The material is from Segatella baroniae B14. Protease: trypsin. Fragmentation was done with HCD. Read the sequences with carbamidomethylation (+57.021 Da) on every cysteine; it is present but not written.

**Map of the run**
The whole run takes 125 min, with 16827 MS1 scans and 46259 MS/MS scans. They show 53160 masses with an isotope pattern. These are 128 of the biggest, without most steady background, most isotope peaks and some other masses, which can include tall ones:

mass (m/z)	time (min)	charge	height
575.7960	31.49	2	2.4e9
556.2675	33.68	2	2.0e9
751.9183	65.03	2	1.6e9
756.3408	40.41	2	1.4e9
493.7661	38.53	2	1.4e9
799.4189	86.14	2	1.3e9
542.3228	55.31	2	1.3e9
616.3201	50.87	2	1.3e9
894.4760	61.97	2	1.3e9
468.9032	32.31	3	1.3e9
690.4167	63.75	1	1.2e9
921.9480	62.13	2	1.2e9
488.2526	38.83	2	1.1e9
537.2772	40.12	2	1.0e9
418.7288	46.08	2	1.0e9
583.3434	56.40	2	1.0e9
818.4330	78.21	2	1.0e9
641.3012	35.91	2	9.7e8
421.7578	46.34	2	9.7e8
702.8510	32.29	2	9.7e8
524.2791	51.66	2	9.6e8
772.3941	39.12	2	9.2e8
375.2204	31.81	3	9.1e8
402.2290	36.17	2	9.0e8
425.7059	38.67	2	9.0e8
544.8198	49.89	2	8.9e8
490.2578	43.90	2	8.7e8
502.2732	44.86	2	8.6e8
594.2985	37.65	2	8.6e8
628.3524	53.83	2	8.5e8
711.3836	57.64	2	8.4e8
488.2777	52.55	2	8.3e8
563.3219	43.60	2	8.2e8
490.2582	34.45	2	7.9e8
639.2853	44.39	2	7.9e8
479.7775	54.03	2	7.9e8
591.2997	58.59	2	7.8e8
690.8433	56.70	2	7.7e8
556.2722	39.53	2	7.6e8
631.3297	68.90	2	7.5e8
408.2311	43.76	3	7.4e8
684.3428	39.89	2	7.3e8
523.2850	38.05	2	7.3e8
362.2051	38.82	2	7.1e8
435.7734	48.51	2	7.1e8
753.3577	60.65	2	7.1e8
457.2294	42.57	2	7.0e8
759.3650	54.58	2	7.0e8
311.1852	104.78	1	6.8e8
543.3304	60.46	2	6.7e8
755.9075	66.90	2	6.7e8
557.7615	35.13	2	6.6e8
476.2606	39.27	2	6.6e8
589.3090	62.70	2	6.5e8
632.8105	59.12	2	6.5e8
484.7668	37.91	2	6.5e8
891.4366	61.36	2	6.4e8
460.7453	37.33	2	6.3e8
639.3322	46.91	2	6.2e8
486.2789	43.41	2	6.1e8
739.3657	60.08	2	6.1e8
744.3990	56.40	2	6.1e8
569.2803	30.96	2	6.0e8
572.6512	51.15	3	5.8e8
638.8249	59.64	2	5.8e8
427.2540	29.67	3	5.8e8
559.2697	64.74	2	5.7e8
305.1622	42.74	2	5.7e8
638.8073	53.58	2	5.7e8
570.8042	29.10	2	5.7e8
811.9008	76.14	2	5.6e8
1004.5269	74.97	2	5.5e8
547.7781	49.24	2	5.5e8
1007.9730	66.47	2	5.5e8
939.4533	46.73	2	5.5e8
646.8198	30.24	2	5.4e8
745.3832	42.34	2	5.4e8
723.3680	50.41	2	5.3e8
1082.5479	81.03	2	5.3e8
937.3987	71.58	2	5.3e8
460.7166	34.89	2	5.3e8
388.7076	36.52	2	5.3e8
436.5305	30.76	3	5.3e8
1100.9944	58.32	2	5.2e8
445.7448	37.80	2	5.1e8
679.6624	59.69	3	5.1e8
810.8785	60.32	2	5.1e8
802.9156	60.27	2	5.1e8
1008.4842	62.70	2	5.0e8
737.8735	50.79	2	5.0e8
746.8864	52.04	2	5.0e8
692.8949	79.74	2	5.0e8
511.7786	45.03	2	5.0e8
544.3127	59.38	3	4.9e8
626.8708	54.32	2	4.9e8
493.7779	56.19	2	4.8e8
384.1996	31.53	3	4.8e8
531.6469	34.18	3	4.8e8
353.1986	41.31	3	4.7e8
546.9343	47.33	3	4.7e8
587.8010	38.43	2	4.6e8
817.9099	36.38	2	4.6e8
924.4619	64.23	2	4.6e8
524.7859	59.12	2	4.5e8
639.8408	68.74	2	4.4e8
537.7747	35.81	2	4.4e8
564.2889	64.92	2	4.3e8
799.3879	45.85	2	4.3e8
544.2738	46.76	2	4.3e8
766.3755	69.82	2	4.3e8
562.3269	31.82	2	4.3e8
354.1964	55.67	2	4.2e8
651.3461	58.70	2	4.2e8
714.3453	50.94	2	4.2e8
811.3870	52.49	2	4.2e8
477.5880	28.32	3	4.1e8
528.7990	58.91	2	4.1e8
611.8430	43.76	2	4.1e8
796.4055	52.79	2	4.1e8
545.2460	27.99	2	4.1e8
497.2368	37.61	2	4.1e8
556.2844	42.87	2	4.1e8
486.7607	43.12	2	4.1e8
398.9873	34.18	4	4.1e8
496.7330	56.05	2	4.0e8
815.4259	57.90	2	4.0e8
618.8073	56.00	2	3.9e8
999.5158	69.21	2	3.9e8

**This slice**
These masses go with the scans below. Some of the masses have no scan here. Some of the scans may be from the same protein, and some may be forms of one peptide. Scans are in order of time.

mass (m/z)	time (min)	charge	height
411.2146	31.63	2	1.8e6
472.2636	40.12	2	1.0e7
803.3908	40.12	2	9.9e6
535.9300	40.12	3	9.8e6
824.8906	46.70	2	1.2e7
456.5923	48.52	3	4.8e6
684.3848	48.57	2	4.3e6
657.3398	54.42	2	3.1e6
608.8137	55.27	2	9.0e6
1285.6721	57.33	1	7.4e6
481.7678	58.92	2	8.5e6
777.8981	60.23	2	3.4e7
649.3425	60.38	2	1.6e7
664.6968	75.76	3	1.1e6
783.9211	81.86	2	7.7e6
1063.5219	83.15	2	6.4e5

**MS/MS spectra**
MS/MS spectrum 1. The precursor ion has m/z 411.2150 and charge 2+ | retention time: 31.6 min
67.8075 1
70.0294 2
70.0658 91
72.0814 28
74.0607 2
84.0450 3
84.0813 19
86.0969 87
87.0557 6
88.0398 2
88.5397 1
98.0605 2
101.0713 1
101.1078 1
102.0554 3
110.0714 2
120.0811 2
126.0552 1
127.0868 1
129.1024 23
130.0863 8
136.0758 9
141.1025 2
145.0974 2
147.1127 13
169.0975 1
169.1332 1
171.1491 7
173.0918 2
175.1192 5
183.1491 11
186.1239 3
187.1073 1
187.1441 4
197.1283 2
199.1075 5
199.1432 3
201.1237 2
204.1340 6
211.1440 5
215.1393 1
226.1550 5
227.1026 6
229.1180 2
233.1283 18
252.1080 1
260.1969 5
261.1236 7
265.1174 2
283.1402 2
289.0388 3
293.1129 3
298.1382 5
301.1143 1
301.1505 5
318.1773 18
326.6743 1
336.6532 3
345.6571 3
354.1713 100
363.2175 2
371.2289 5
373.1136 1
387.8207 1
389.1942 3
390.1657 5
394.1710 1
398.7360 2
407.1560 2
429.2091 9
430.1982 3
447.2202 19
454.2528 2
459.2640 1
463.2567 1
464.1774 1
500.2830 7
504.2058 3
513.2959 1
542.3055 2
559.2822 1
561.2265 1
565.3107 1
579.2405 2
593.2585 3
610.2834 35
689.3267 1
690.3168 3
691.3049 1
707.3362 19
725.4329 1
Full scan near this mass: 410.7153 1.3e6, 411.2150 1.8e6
Peak identities: 70.0658 = imm. P, 84.0450 = imm. E-H2O, 84.0813 = imm. K-NH3, 86.0969 = imm. L/I, 87.0557 = imm. N, 101.1078 = imm. K, 102.0554 = imm. E, 129.1024 = y1-H2O, 130.0863 = y1-NH3, 136.0758 = imm. Y, 147.1127 = y1, 183.1491 = a2, 186.1239 = y2-H2O, 187.1073 = y2-NH3, 204.1340 = y2, 211.1440 = b2, 233.1283 = internal-PY-CO, 261.1236 = internal-PY, 265.1174 = internal-YE-CO, 293.1129 = internal-YE, 301.1143 = internal-ENG, 301.1505 = y3-NH3, 318.1773 = y3, 345.6571 = y6-NH3++, 354.1713 = y6++, 390.1657 = internal-PYE, 407.1560 = internal-YEN, 429.2091 = y4-H2O, 430.1982 = y4-NH3, 447.2202 = y4, 464.1774 = internal-YENG, 504.2058 = internal-PYEN, 561.2265 = internal-PYENG, 593.2585 = y5-NH3, 610.2834 = y5, 689.3267 = y6-H2O, 707.3362 = y6
Leading candidate: LPYENGK at M+1 - firm

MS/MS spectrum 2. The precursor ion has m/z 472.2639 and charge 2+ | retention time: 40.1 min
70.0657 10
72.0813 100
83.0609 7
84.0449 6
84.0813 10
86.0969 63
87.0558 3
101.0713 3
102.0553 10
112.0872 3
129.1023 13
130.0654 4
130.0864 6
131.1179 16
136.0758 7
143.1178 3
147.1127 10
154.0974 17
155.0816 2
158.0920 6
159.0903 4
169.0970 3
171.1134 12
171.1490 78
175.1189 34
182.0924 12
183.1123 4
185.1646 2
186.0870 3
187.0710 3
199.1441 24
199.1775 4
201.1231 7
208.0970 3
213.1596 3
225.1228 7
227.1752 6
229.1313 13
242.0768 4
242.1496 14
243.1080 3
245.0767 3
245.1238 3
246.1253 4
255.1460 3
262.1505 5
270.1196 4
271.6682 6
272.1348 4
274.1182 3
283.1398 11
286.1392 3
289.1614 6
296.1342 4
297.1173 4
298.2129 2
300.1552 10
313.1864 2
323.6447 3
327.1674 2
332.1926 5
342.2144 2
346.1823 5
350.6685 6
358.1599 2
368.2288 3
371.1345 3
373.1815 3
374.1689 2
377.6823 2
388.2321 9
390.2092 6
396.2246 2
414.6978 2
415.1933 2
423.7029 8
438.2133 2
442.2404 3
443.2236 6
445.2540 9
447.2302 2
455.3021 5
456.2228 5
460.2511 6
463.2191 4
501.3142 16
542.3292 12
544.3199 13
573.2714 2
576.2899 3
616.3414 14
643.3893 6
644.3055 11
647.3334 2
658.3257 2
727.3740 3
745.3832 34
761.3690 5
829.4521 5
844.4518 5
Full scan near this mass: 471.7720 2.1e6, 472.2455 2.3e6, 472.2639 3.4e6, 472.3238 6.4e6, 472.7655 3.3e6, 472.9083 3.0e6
Peak identities: 72.0813 = imm. V, 84.0449 = imm. E-H2O, 86.0969 = imm. L/I, 87.0558 = imm. N, 102.0553 = imm. E, 112.0872 = imm. R-NH3, 158.0920 = y1-NH3, 171.1490 = a2, 175.1189 = y1, 185.1646 = internal-IV-CO, 199.1441 = b2, 213.1596 = internal-IV, 245.0767 = internal-ED, 272.1348 = y2-NH3, 289.1614 = y2, 358.1599 = internal-EDI, 388.2321 = y3, 501.3142 = y4, 616.3414 = y5, 727.3740 = y6-H2O, 745.3832 = y6, 844.4518 = y7
Leading candidate: VVEDIVNR - firm
Looks chimeric with: LGEVVVNGR (2+), giving 171.1134 = b2, 300.1552 = b3, 346.1823 = y3, 445.2540 = y4, 544.3199 = y5, 643.3893 = y6, 829.4521 = y8

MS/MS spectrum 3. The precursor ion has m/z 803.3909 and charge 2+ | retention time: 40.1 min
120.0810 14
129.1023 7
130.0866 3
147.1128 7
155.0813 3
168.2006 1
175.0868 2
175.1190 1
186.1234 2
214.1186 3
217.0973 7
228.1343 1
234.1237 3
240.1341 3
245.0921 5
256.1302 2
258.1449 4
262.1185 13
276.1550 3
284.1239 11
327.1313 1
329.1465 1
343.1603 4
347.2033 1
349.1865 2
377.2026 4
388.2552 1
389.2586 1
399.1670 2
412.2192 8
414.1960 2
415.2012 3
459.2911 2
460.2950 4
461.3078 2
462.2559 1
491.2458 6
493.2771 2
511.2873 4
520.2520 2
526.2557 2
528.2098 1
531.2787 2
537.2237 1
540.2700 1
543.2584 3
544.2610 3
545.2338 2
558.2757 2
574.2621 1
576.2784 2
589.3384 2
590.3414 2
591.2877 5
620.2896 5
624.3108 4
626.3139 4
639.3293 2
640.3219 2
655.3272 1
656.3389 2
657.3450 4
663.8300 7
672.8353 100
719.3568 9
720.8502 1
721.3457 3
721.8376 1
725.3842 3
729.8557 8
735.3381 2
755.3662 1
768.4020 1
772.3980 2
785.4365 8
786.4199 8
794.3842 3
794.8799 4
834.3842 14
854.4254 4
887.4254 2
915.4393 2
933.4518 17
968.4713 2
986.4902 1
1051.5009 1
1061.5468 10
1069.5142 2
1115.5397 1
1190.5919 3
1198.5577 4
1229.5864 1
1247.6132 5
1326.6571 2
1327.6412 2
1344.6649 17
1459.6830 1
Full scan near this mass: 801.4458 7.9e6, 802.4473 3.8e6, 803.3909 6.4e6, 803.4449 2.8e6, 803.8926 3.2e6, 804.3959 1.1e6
Peak identities: 120.0810 = imm. F, 129.1023 = y1-H2O, 130.0866 = y1-NH3, 147.1128 = y1, 155.0813 = internal-PG, 234.1237 = a2, 245.0921 = b2-NH3, 258.1449 = y2-H2O, 262.1185 = b2, 276.1550 = y2, 284.1239 = internal-PGE, 343.1603 = internal-VEN, 377.2026 = y3, 399.1670 = b4-NH3, 412.2192 = internal-PGEK, 491.2458 = y4, 511.2873 = internal-PGEKV, 528.2098 = b5-NH3, 531.2787 = y9++, 545.2338 = b5, 558.2757 = b10++, 620.2896 = y5, 624.3108 = y11++, 626.3139 = internal-PGEKVD, 663.8300 = y12-H2O++, 672.8353 = y12++, 719.3568 = y6, 720.8502 = y13-H2O++, 729.8557 = y13++, 755.3662 = b7-NH3, 772.3980 = b7, 794.3842 = p-H2O++, 794.8799 = p-NH3++, 834.3842 = y7, 887.4254 = b8, 915.4393 = y8-H2O, 933.4518 = y8, 986.4902 = b9, 1061.5468 = y9, 1115.5397 = b10, 1190.5919 = y10, 1229.5864 = b11, 1247.6132 = y11, 1326.6571 = y12-H2O, 1327.6412 = y12-NH3, 1344.6649 = y12
Leading candidate: FNPGEKVDVENTEK - firm

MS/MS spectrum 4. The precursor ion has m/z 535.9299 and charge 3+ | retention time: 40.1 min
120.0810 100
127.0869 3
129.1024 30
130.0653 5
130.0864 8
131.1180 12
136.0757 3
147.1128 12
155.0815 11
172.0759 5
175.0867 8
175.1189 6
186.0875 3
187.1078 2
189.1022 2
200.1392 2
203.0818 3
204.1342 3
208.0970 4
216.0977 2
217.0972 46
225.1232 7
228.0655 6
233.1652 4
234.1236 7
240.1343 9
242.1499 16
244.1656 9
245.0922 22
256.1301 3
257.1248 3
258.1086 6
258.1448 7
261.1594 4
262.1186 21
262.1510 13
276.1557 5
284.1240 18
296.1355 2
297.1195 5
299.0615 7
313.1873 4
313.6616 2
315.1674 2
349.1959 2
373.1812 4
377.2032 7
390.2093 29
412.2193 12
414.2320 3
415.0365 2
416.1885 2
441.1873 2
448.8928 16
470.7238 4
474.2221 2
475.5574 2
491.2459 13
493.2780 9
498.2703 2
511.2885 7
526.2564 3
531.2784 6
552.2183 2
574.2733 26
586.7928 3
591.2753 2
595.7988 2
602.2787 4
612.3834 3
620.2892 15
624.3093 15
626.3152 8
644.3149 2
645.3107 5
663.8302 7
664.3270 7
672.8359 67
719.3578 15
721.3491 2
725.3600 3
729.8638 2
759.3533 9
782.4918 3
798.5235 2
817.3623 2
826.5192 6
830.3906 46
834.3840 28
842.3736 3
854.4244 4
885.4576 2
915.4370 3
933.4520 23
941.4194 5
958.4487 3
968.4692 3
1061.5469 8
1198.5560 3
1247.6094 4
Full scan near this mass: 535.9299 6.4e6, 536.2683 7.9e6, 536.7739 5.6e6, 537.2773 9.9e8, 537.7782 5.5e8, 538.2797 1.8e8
The same neutral mass as scan 3, at another charge and at about the same time. Recurring here: scan 3's y7, y8, y9, y9++, y11, y11++, y12++ and y13++.
Peak identities: 120.0810 = imm. F, 127.0869 = internal-PG-CO, 129.1024 = y1-H2O, 130.0864 = y1-NH3, 147.1128 = y1, 155.0815 = internal-PG, 216.0977 = internal-NT, 234.1236 = a2, 245.0922 = b2-NH3, 258.1448 = y2-H2O, 262.1186 = b2, 276.1557 = y2, 284.1240 = internal-PGE, 315.1674 = internal-GEK, 377.2032 = y3, 412.2193 = internal-PGEK, 414.2320 = internal-GEKV, 416.1885 = b4, 448.8928 = y12+++, 474.2221 = y4-NH3, 491.2459 = y4, 511.2885 = internal-PGEKV, 531.2784 = y9++, 586.7928 = y10-H2O++, 595.7988 = y10++, 602.2787 = y5-H2O, 620.2892 = y5, 624.3093 = y11++, 626.3152 = internal-PGEKVD, 663.8302 = y12-H2O++, 664.3270 = y12-NH3++, 672.8359 = y12++, 719.3578 = y6, 721.3491 = y13-NH3++, 729.8638 = y13++, 817.3623 = y7-NH3, 834.3840 = y7, 915.4370 = y8-H2O, 933.4520 = y8, 1061.5469 = y9, 1247.6094 = y11
Leading candidate: FNPGEKVDVENTEK - firm

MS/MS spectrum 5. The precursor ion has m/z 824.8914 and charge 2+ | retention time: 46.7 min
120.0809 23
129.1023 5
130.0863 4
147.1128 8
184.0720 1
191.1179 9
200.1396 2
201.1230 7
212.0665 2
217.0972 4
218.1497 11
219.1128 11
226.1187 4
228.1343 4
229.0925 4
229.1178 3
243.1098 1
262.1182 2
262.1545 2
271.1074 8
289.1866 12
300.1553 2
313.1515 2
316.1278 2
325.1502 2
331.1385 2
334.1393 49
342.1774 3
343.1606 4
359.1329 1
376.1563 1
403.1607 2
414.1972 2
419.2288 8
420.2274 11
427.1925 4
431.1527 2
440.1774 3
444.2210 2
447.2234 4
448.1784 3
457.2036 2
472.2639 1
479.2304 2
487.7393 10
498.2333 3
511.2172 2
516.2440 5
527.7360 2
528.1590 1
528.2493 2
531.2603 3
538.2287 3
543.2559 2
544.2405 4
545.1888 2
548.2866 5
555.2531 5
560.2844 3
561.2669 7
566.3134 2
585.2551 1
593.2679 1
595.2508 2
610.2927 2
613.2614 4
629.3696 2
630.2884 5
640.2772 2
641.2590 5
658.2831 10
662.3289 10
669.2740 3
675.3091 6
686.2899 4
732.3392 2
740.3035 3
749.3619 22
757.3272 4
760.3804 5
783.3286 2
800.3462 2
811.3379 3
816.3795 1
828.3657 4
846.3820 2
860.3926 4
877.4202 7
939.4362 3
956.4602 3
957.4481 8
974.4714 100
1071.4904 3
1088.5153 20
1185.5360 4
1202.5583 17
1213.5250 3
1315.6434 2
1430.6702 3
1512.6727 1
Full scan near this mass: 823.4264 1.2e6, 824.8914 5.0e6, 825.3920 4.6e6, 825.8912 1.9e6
Peak identities: 120.0809 = imm. F, 129.1023 = y1-H2O, 130.0863 = y1-NH3, 147.1128 = y1, 191.1179 = a2, 200.1396 = y2-H2O, 201.1230 = y2-NH3, 218.1497 = y2, 219.1128 = b2, 226.1187 = internal-PQ, 228.1343 = internal-LN, 229.0925 = internal-NN, 229.1178 = internal-DL, 243.1098 = internal-NQ, 289.1866 = y3, 300.1553 = internal-ADL, 313.1515 = internal-PQS, 316.1278 = b3-H2O, 334.1393 = b3, 342.1774 = internal-LNN, 343.1606 = internal-DLN, 414.1972 = internal-ADLN, 419.2288 = a4, 420.2274 = y4, 427.1925 = internal-NPQS, 447.2234 = b4, 457.2036 = internal-DLNN, 479.2304 = y9-NH3++, 487.7393 = y9++, 531.2603 = y5-NH3, 543.2559 = b5-H2O, 544.2405 = b5-NH3, 548.2866 = y5, 555.2531 = internal-PQSNQ, 561.2669 = b5, 593.2679 = y11-NH3++, 658.2831 = b6-NH3, 662.3289 = y6, 675.3091 = b6, 686.2899 = internal-PQSNQM, 732.3392 = y7-NH3, 749.3619 = y7, 816.3795 = p-NH3++, 860.3926 = y8-NH3, 877.4202 = y8, 956.4602 = y9-H2O, 957.4481 = y9-NH3, 974.4714 = y9, 1071.4904 = y10-NH3, 1088.5153 = y10, 1185.5360 = y11-NH3, 1202.5583 = y11, 1315.6434 = y12, 1430.6702 = y13
Leading candidate: FADLNNPQSNQMAAK - firm

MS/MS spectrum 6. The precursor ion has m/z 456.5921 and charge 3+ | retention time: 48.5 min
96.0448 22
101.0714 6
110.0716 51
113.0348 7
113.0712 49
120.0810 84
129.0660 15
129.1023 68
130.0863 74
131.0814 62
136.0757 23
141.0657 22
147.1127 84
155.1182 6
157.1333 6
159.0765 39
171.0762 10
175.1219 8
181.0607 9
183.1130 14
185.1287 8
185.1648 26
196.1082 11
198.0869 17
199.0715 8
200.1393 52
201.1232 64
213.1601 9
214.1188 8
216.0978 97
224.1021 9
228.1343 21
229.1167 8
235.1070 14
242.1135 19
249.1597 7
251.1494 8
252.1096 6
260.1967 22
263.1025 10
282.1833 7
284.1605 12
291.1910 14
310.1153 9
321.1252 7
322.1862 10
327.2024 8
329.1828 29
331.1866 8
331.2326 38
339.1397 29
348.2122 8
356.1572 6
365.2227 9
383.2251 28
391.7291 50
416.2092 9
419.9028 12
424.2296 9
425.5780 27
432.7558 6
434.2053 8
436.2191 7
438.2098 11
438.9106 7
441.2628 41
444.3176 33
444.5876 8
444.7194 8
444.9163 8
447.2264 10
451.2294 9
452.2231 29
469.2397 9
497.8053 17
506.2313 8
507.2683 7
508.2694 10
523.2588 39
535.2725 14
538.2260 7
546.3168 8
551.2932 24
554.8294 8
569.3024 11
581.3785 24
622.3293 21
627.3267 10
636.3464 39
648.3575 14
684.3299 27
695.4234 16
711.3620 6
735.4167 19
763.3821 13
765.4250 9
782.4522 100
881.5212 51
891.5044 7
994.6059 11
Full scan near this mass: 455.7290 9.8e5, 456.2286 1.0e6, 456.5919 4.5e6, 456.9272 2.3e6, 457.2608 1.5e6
Peak identities: 110.0716 = imm. H, 129.1023 = y1-H2O, 130.0863 = y1-NH3, 131.0814 = a2, 141.0657 = b2-H2O, 147.1127 = y1, 159.0765 = b2, 242.1135 = b3-H2O, 260.1967 = y2, 291.1910 = y5++, 322.1862 = internal-HIA, 327.2024 = internal-NLV, 329.1828 = internal-TNL, 331.2326 = y3, 339.1397 = internal-SNH, 348.2122 = y6++, 356.1572 = b4-H2O, 391.7291 = y7++, 432.7558 = y8-NH3++, 438.2098 = internal-VSNH, 441.2628 = y8++, 444.3176 = y4, 452.2231 = internal-SNHI, 469.2397 = b5-H2O, 497.8053 = y9++, 546.3168 = y10-NH3++, 554.8294 = y10++, 581.3785 = y5, 695.4234 = y6, 765.4250 = y7-NH3, 782.4522 = y7, 881.5212 = y8, 994.6059 = y9
Leading candidate: GTTNLVSNHIAIK - firm

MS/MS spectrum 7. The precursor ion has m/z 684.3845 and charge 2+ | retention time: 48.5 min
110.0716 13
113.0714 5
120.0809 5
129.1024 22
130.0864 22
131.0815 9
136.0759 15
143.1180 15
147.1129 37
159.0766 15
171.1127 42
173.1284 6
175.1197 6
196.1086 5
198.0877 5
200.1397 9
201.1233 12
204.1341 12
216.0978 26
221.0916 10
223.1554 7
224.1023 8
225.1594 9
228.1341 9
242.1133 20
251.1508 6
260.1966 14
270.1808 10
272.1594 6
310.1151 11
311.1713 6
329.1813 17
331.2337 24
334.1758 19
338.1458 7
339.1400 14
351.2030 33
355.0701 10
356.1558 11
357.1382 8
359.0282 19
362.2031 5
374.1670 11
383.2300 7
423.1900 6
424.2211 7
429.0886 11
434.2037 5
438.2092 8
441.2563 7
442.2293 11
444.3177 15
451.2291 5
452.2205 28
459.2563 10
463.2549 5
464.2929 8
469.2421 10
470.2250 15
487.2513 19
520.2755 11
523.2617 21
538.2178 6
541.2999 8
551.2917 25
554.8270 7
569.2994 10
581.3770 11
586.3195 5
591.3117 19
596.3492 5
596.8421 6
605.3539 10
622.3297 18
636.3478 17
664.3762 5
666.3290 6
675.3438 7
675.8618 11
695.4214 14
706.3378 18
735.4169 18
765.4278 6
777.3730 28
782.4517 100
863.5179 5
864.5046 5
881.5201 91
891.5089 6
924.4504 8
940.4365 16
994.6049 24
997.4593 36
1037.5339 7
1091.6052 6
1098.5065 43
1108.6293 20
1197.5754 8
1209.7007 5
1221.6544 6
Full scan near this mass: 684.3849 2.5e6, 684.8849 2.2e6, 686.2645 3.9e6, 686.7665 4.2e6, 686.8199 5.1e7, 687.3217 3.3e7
Same neutral mass as scan 6, at another charge and at about the same time. Recurring here: scan 6's y3, y4, y5, y6, y7, y8, y9 and y10++.
Peak identities: 110.0716 = imm. H, 129.1024 = y1-H2O, 130.0864 = y1-NH3, 131.0815 = a2, 147.1129 = y1, 159.0766 = b2, 198.0877 = internal-TN-H2O, 200.1397 = internal-NL-CO, 216.0978 = internal-TN, 223.1554 = internal-HI-CO, 228.1341 = internal-NL, 242.1133 = b3-H2O, 251.1508 = internal-HI, 260.1966 = y2, 311.1713 = internal-TNL-H2O, 329.1813 = internal-TNL, 331.2337 = y3, 339.1400 = internal-SNH, 356.1558 = b4-H2O, 357.1382 = b4-NH3, 374.1670 = b4, 438.2092 = internal-VSNH, 444.3177 = y4, 459.2563 = a5, 469.2421 = b5-H2O, 470.2250 = b5-NH3, 487.2513 = b5, 554.8270 = y10++, 581.3770 = y5, 586.3195 = b6, 596.3492 = y11-H2O++, 596.8421 = y11-NH3++, 605.3539 = y11++, 695.4214 = y6, 765.4278 = y7-NH3, 782.4517 = y7, 863.5179 = y8-H2O, 881.5201 = y8, 924.4504 = b9, 994.6049 = y9, 1037.5339 = b10, 1209.7007 = y11, 1221.6544 = b12
Leading candidate: GTTNLVSNHIAIK - firm
Looks chimeric with: VAVTGYADAGTGSAK (2+), giving 171.1127 = b2, 270.1808 = b3, 362.2031 = y4, 520.2755 = y6, 591.3117 = b6, 706.3378 = y8, 777.3730 = b8, 940.4365 = y10, 997.4593 = y11, 1098.5065 = y12, 1197.5754 = y13

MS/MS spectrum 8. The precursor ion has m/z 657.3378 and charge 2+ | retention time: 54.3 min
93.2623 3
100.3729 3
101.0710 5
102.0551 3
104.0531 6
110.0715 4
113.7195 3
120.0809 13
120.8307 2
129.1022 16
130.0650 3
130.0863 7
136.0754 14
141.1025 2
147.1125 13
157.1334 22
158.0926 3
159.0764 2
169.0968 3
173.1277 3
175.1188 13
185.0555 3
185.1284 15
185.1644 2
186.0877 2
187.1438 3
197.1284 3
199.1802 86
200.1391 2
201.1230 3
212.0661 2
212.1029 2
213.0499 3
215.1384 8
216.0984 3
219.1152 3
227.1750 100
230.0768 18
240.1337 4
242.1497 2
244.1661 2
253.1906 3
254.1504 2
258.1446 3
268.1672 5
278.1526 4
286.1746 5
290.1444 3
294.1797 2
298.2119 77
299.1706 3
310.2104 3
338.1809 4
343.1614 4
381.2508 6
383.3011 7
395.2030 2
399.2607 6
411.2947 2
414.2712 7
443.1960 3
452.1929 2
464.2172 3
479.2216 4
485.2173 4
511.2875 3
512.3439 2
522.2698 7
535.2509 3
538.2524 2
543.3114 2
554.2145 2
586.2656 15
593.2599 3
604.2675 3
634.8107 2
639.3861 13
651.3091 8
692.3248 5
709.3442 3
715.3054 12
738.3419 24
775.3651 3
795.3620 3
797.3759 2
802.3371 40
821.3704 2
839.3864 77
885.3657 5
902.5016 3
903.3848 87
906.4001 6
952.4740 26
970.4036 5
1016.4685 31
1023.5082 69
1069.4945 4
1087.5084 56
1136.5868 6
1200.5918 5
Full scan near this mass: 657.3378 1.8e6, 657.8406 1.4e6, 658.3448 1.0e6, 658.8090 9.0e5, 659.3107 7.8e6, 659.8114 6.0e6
Peak identities: 102.0551 = imm. E, 104.0531 = imm. M, 136.0754 = imm. Y, 157.1334 = internal-LA-CO, 158.0926 = y1-NH3, 175.1188 = y1, 185.1284 = internal-LA, 187.1438 = internal-IT-CO, 197.1284 = internal-IT-H2O, 199.1802 = a2, 215.1384 = internal-IT, 227.1750 = b2, 268.1672 = internal-AIT-H2O, 286.1746 = internal-AIT, 298.2119 = b3, 338.1809 = y2, 383.3011 = a4, 399.2607 = internal-LAIT, 411.2947 = b4, 443.1960 = y7-H2O++, 452.1929 = y7++, 485.2173 = y3, 512.3439 = b5, 522.2698 = y4-CH4SO, 535.2509 = y9-H2O++, 586.2656 = y4, 651.3091 = y5-CH4SO, 715.3054 = y5, 738.3419 = y6-CH4SO, 802.3371 = y6, 839.3864 = y7-CH4SO, 903.3848 = y7, 952.4740 = y8-CH4SO, 1016.4685 = y8, 1023.5082 = y9-CH4SO, 1069.4945 = y9-H2O, 1087.5084 = y9, 1136.5868 = y10-CH4SO, 1200.5918 = y10
Leading candidate: ILAITSETM[+15.9949]YR - good

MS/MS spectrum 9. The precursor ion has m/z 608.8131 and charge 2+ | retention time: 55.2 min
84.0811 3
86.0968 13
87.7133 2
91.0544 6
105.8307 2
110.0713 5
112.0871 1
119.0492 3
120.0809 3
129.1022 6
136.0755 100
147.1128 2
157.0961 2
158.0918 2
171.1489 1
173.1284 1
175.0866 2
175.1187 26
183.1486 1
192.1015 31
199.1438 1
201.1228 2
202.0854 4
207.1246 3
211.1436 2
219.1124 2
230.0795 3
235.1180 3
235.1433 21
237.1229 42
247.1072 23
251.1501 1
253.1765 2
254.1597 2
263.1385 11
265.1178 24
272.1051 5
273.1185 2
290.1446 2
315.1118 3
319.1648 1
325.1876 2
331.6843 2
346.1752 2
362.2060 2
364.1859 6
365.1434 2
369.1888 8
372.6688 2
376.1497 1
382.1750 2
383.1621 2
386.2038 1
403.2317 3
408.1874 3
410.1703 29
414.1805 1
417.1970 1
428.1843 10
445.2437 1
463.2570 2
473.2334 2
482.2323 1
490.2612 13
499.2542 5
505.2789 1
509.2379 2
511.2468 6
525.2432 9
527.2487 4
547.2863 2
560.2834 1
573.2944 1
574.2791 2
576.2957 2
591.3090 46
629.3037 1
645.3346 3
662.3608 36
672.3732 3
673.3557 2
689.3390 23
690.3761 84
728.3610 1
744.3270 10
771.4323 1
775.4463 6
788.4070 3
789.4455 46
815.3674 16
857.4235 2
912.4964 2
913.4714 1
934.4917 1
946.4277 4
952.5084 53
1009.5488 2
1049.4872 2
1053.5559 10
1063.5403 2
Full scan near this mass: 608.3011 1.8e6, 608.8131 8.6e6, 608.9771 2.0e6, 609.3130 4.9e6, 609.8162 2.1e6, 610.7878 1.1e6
Peak identities: 86.0968 = imm. L/I, 112.0871 = imm. R-NH3, 136.0755 = imm. Y, 158.0918 = y1-NH3, 171.1489 = internal-VV-CO, 173.1284 = internal-VT-CO, 175.1187 = y1, 199.1438 = internal-VV, 201.1228 = internal-VT, 235.1433 = internal-YV-CO, 237.1229 = a2, 247.1072 = b2-H2O, 263.1385 = internal-YV, 265.1178 = b2, 273.1185 = y2-NH3, 290.1446 = y2, 346.1752 = internal-TYV-H2O, 362.2060 = internal-YVV, 364.1859 = internal-TYV, 386.2038 = y3-NH3, 403.2317 = y3, 410.1703 = b3-H2O, 417.1970 = internal-TSLD, 428.1843 = b3, 463.2570 = internal-TYVV, 473.2334 = y4-NH3, 490.2612 = y4, 499.2542 = a4, 509.2379 = b4-H2O, 527.2487 = b4, 573.2944 = y5-H2O, 574.2791 = y5-NH3, 591.3090 = y5, 672.3732 = y6-H2O, 673.3557 = y6-NH3, 690.3761 = y6, 771.4323 = y7-H2O, 789.4455 = y7, 934.4917 = y8-H2O, 952.5084 = y8, 1053.5559 = y9
Leading candidate: YTYVVTSLDR - firm

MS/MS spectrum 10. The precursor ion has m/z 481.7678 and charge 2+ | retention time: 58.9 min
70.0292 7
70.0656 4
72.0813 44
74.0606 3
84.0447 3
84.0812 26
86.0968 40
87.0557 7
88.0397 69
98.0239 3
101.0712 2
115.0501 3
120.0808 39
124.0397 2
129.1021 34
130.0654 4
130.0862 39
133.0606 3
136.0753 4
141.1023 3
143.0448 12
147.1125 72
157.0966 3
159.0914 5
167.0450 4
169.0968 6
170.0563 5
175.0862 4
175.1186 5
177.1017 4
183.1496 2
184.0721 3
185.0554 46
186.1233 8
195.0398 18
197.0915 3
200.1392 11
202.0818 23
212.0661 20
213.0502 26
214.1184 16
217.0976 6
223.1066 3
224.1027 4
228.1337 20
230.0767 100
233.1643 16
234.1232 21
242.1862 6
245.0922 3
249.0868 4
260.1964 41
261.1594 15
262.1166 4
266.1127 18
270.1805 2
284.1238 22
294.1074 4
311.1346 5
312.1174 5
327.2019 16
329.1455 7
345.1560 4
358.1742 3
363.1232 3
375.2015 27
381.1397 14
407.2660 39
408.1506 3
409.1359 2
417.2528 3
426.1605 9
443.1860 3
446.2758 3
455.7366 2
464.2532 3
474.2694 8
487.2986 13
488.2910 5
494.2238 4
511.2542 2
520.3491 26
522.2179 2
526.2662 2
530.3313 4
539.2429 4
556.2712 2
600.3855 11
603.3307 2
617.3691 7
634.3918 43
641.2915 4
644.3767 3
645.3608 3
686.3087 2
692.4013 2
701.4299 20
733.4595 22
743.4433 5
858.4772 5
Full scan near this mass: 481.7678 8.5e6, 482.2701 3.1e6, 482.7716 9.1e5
Peak identities: 72.0813 = imm. V, 84.0812 = imm. K-NH3, 86.0968 = imm. L/I, 87.0557 = imm. N, 88.0397 = a1, 120.0808 = imm. F, 129.1021 = y1-H2O, 130.0862 = y1-NH3, 147.1125 = y1, 186.1233 = internal-NV-CO, 200.1392 = internal-NI-CO, 202.0818 = a2, 212.0661 = b2-H2O, 213.0502 = b2-NH3, 214.1184 = internal-NV, 228.1337 = internal-NI, 230.0767 = b2, 233.1643 = internal-IF-CO, 242.1862 = y2-H2O, 260.1964 = y2, 261.1594 = internal-IF, 311.1346 = b3-H2O, 312.1174 = b3-NH3, 327.2019 = internal-VNI, 329.1455 = b3, 375.2015 = internal-NIF, 407.2660 = y3, 426.1605 = b4-NH3, 443.1860 = b4, 474.2694 = internal-VNIF, 520.3491 = y4, 539.2429 = b5-NH3, 556.2712 = b5, 617.3691 = y5-NH3, 634.3918 = y5, 686.3087 = b6-NH3, 733.4595 = y6
Leading candidate: DNVNIFIK - firm

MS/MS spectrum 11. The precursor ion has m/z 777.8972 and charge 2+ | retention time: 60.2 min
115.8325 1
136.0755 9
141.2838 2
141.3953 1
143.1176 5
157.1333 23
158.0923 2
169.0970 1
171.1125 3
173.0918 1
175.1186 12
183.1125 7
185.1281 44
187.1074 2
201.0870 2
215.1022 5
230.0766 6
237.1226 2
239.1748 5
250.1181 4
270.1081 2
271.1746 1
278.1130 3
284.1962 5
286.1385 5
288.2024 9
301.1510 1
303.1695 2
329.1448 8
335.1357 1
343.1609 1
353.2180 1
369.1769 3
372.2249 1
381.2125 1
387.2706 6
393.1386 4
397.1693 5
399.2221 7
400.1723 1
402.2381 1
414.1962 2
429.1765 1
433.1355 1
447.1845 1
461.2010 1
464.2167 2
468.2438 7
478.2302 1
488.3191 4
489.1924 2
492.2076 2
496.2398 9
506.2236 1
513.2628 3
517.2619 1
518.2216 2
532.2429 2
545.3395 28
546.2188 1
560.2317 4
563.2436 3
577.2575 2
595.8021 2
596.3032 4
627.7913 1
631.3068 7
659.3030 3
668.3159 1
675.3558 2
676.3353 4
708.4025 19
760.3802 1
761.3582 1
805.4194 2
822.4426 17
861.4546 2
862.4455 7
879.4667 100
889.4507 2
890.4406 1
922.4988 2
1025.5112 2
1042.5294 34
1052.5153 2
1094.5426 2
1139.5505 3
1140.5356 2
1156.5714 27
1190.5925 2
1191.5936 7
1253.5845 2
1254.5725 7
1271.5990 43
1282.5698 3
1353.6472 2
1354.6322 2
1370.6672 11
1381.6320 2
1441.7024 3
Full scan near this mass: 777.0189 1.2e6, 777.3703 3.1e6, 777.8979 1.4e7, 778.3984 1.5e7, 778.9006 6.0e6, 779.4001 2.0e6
Peak identities: 136.0755 = imm. Y, 143.1176 = internal-AV-CO, 157.1333 = a2, 158.0923 = y1-NH3, 171.1125 = internal-AV, 175.1186 = y1, 185.1281 = b2, 187.1074 = internal-VD-CO, 215.1022 = internal-VD, 230.0766 = internal-DN, 250.1181 = internal-NY-CO, 271.1746 = y2-NH3, 278.1130 = internal-NY, 284.1962 = b3, 286.1385 = internal-AVD, 288.2024 = y2, 329.1448 = internal-VDN, 335.1357 = internal-NYG, 381.2125 = b4-H2O, 387.2706 = y3, 393.1386 = internal-DNY, 399.2221 = b4, 488.3191 = y4, 492.2076 = internal-VDNY, 496.2398 = b5-NH3, 513.2628 = b5, 545.3395 = y5, 627.7913 = y11-NH3++, 659.3030 = b6-NH3, 676.3353 = b6, 708.4025 = y6, 805.4194 = y7-NH3, 822.4426 = y7, 861.4546 = y8-H2O, 862.4455 = y8-NH3, 879.4667 = y8, 1025.5112 = y9-NH3, 1042.5294 = y9, 1139.5505 = y10-NH3, 1156.5714 = y10, 1253.5845 = y11-H2O, 1254.5725 = y11-NH3, 1271.5990 = y11, 1353.6472 = y12-NH3, 1370.6672 = y12, 1441.7024 = y13
Leading candidate: LAVDNYGNYGTVLR - firm

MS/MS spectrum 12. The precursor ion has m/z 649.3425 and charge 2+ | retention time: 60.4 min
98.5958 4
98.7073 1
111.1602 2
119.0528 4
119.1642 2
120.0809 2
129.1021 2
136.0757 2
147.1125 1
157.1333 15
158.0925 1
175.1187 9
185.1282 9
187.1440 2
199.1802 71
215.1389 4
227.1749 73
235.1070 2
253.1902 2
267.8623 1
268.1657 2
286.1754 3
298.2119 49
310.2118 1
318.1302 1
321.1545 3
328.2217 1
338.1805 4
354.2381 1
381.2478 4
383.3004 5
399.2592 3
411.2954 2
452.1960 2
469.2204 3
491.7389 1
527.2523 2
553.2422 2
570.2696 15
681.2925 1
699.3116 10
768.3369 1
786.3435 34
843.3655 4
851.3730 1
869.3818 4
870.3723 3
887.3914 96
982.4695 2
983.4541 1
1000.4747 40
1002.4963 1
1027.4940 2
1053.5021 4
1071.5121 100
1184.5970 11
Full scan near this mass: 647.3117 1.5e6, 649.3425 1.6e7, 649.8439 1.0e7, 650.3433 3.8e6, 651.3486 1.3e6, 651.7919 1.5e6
Against scan 8, this peptide measures about 15.99 Da lighter. The peaks in common include scan 8's b2, b3, b4, y1 and y2. Shifted by that mass: that scan's y3 to 469.2204, y4 to 570.2696, y5 to 699.3116, y6 to 786.3435, y7 to 887.3914.
Peak identities: 136.0757 = imm. Y, 157.1333 = internal-LA-CO, 158.0925 = y1-NH3, 175.1187 = y1, 185.1282 = internal-LA, 187.1440 = internal-IT-CO, 199.1802 = a2, 215.1389 = internal-IT, 227.1749 = b2, 268.1657 = internal-AIT-H2O, 286.1754 = internal-AIT, 298.2119 = b3, 318.1302 = internal-TSE, 321.1545 = y2-NH3, 338.1805 = y2, 383.3004 = a4, 399.2592 = internal-LAIT, 411.2954 = b4, 452.1960 = y3-NH3, 469.2204 = y3, 491.7389 = y8-H2O++, 527.2523 = y9-H2O++, 553.2422 = y4-NH3, 570.2696 = y4, 699.3116 = y5, 768.3369 = y6-H2O, 786.3435 = y6, 869.3818 = y7-H2O, 870.3723 = y7-NH3, 887.3914 = y7, 982.4695 = y8-H2O, 983.4541 = y8-NH3, 1000.4747 = y8, 1053.5021 = y9-H2O, 1071.5121 = y9, 1184.5970 = y10
Leading candidate: ILAITSETMYR - firm

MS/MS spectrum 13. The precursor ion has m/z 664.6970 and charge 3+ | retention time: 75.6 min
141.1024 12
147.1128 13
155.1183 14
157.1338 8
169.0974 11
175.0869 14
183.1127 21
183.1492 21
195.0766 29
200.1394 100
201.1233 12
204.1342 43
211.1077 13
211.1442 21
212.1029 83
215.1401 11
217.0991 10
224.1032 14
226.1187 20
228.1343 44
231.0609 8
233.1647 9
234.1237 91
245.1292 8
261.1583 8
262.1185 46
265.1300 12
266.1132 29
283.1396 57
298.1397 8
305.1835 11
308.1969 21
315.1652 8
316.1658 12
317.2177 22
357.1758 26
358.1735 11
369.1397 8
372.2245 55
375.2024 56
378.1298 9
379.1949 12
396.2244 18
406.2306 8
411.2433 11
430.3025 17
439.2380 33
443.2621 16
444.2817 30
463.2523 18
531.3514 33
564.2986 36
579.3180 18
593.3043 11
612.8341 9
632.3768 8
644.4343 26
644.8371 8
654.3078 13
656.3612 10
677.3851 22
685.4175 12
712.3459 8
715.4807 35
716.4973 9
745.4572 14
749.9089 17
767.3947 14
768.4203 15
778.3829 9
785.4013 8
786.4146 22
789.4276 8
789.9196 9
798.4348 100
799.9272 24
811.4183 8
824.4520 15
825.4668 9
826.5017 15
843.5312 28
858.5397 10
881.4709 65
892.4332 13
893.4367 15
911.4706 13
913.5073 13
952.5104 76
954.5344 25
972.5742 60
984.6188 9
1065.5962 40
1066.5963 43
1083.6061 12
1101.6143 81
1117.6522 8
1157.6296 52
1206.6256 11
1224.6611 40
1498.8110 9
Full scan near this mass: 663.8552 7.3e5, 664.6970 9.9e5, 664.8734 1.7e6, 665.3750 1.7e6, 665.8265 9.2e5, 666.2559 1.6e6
Peak identities: 147.1128 = y1, 195.0766 = b2-NH3, 212.1029 = b2, 265.1300 = b3-H2O, 266.1132 = b3-NH3, 283.1396 = b3, 308.1969 = internal-LPP, 358.1735 = internal-DNK, 372.2245 = y3, 379.1949 = b4-NH3, 396.2244 = b4, 439.2380 = internal-PPLM, 443.2621 = y4, 579.3180 = y10++, 644.8371 = y11++, 749.9089 = y13++, 789.4276 = y14-H2O++, 789.9196 = y14-NH3++, 798.4348 = y14++, 913.5073 = y8, 1157.6296 = y10, 1498.8110 = y13
Leading candidate: NPALPPLMPFLDNKAPQK at M+1 - firm

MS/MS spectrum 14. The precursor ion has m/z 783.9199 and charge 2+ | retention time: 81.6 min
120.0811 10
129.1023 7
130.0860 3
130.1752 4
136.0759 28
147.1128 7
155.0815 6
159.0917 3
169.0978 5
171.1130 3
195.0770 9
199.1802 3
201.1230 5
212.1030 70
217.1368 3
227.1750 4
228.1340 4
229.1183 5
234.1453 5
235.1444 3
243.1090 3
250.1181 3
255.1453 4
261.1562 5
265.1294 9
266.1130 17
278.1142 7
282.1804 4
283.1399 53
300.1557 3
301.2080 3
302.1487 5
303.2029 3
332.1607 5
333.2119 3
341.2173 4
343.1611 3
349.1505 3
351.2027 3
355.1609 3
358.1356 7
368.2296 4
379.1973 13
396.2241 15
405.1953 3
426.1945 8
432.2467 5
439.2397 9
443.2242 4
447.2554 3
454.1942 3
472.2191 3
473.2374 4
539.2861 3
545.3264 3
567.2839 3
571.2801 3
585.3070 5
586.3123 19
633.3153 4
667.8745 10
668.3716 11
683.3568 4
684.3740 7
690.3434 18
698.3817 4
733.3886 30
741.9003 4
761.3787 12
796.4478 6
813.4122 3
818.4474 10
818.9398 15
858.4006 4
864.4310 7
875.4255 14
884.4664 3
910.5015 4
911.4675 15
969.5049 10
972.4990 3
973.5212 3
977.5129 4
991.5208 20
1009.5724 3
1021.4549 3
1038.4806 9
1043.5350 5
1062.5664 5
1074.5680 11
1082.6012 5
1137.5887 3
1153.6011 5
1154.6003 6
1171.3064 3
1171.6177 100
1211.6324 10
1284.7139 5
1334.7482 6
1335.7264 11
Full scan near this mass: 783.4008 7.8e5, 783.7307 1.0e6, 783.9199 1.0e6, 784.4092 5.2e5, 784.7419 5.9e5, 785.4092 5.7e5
Peak identities: 120.0811 = imm. F, 129.1023 = y1-H2O, 130.0860 = y1-NH3, 147.1128 = y1, 169.0978 = internal-PA, 195.0770 = b2-NH3, 201.1230 = internal-LD-CO, 212.1030 = b2, 229.1183 = internal-LD, 255.1453 = a3, 261.1562 = y2, 265.1294 = b3-H2O, 266.1130 = b3-NH3, 282.1804 = internal-PAL, 283.1399 = b3, 343.1611 = internal-LDN, 368.2296 = a4, 379.1973 = b4-NH3, 396.2241 = b4, 439.2397 = internal-PPLM, 473.2374 = internal-PFLD, 586.3123 = y10++, 683.3568 = internal-PPLMPF, 733.3886 = y6, 864.4310 = y7, 977.5129 = y8, 1074.5680 = y9, 1153.6011 = y10-H2O, 1154.6003 = y10-NH3, 1171.6177 = y10, 1284.7139 = y11
Leading candidate: NPALPPLMPFLDNK - firm
Looks chimeric with: VPTSWILDGIEVYNAGGENVSK (3+), giving 234.1453 = y2, 333.2119 = y3, 447.2554 = y4, 684.3740 = b6, 690.3434 = y7, 761.3787 = y8, 875.4255 = y9, 969.5049 = b9, 1038.4806 = y10, 1211.6324 = b11

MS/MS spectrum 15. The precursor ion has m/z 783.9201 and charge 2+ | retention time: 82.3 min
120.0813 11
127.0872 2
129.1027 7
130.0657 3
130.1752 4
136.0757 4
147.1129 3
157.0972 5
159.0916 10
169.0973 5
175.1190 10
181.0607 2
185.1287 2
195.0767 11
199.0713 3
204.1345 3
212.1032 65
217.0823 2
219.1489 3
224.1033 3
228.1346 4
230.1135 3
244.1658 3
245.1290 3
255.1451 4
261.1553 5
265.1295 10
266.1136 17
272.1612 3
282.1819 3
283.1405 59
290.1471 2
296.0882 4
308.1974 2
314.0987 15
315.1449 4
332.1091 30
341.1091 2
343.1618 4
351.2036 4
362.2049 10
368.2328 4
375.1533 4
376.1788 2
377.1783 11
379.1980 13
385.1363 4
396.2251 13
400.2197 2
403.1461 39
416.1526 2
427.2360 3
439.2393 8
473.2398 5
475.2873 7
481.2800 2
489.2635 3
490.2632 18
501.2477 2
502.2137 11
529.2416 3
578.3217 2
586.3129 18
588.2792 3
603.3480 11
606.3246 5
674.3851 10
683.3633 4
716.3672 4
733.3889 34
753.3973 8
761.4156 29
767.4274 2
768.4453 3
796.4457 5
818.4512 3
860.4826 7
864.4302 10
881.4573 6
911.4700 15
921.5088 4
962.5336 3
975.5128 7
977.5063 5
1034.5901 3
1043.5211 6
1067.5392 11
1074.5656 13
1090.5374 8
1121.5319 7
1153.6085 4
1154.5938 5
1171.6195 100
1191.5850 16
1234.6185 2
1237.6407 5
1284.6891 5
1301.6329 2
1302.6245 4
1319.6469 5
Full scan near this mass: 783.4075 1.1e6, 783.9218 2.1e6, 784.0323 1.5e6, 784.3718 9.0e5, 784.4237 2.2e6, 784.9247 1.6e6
Same precursor as scan 14. Recurring here: that scan's y1, y2, y6, y7, y8, y9, y10 and y10++.
Peak identities: 120.0813 = imm. F, 129.1027 = y1-H2O, 147.1129 = y1, 169.0973 = internal-PA, 185.1287 = internal-AL, 195.0767 = b2-NH3, 212.1032 = b2, 245.1290 = internal-PF, 255.1451 = a3, 261.1553 = y2, 265.1295 = b3-H2O, 266.1136 = b3-NH3, 282.1819 = internal-PAL, 283.1405 = b3, 308.1974 = internal-LPP, 343.1618 = internal-LDN, 376.1788 = y3, 379.1980 = b4-NH3, 396.2251 = b4, 439.2393 = internal-PPLM, 473.2398 = internal-PFLD, 489.2635 = y4, 586.3129 = y10++, 683.3633 = internal-PPLMPF, 716.3672 = y6-NH3, 733.3889 = y6, 864.4302 = y7, 977.5063 = y8, 1074.5656 = y9, 1153.6085 = y10-H2O, 1154.5938 = y10-NH3, 1171.6195 = y10
Leading candidate: NPALPPLMPFLDNK - firm
Looks chimeric with: VGATGLWQFMIGTGK (2+), giving 157.0972 = b2, 204.1345 = y2, 228.1346 = b3, 362.2049 = y4, 475.2873 = y5, 606.3246 = y6, 753.3973 = y7, 881.4573 = y8, 1067.5392 = y9, 1237.6407 = y11

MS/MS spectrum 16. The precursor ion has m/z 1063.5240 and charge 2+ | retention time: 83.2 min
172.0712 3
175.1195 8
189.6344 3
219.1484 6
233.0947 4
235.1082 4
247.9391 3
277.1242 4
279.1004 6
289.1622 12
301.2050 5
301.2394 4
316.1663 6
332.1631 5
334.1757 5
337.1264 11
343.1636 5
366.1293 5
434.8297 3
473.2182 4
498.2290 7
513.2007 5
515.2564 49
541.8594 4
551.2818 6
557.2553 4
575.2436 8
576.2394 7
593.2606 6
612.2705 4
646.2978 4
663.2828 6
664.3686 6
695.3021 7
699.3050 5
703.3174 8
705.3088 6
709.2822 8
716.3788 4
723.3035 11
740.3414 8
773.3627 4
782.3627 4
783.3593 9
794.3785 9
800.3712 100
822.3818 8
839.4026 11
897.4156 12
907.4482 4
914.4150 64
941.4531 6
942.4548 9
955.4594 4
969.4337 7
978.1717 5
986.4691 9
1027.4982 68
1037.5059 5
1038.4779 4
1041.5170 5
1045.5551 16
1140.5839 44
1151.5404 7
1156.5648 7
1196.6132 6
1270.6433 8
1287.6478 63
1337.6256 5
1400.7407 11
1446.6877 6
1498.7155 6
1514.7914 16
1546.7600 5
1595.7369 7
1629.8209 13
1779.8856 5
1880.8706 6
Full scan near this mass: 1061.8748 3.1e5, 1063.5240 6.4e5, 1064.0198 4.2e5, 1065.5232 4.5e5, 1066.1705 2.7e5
Peak identities: 175.1195 = y1, 219.1484 = a2, 235.1082 = internal-FS, 279.1004 = internal-YD, 289.1622 = y2, 316.1663 = b3-H2O, 334.1757 = b3, 343.1636 = internal-DNL, 366.1293 = internal-SYD, 498.2290 = y4-NH3, 513.2007 = internal-FSYD, 515.2564 = y4, 612.2705 = b5, 646.2978 = y5, 703.3174 = y6, 709.2822 = b6-NH3, 782.3627 = y7-H2O, 800.3712 = y7, 839.4026 = b7, 914.4150 = y8, 969.4337 = b8-NH3, 986.4691 = b8, 1027.4982 = y9, 1140.5839 = y10, 1270.6433 = y11-NH3, 1287.6478 = y11, 1400.7407 = y12, 1514.7914 = y13, 1629.8209 = y14
Leading candidate: VFSYDNLFILNPGMPENR - firm

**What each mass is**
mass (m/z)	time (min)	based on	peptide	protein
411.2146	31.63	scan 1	LPYENGK at M+1	yngK
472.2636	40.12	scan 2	VVEDIVNR	yngK
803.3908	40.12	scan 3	FNPGEKVDVENTEK	yngK
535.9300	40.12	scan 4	FNPGEKVDVENTEK	yngK
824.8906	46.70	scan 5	FADLNNPQSNQMAAK	yngK
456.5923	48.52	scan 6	GTTNLVSNHIAIK	yngK
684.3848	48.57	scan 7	GTTNLVSNHIAIK	yngK
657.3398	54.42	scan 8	ILAITSETM[+15.9949]YR	yngK
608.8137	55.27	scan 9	YTYVVTSLDR	yngK
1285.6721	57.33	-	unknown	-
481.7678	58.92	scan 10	DNVNIFIK	yngK
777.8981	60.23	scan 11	LAVDNYGNYGTVLR	yngK
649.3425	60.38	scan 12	ILAITSETMYR	yngK
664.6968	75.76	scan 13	NPALPPLMPFLDNKAPQK at M+1	yngK
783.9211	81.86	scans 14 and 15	NPALPPLMPFLDNK	yngK
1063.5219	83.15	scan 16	VFSYDNLFILNPGMPENR	yngK

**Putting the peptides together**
- Scans 1, 2, 3, 4, 5, 6, 7, 8, 9, 10, 11, 12, 13, 14, 15 and 16: 12 peptides of YngK protein (yngK, D8DXW0, Segatella baroniae). These scans cover residues 112-124, 129-146, 152-159, 203-210, 313-327, 347-360, 366-383, 420-451 and 454-463 of its 477 residues.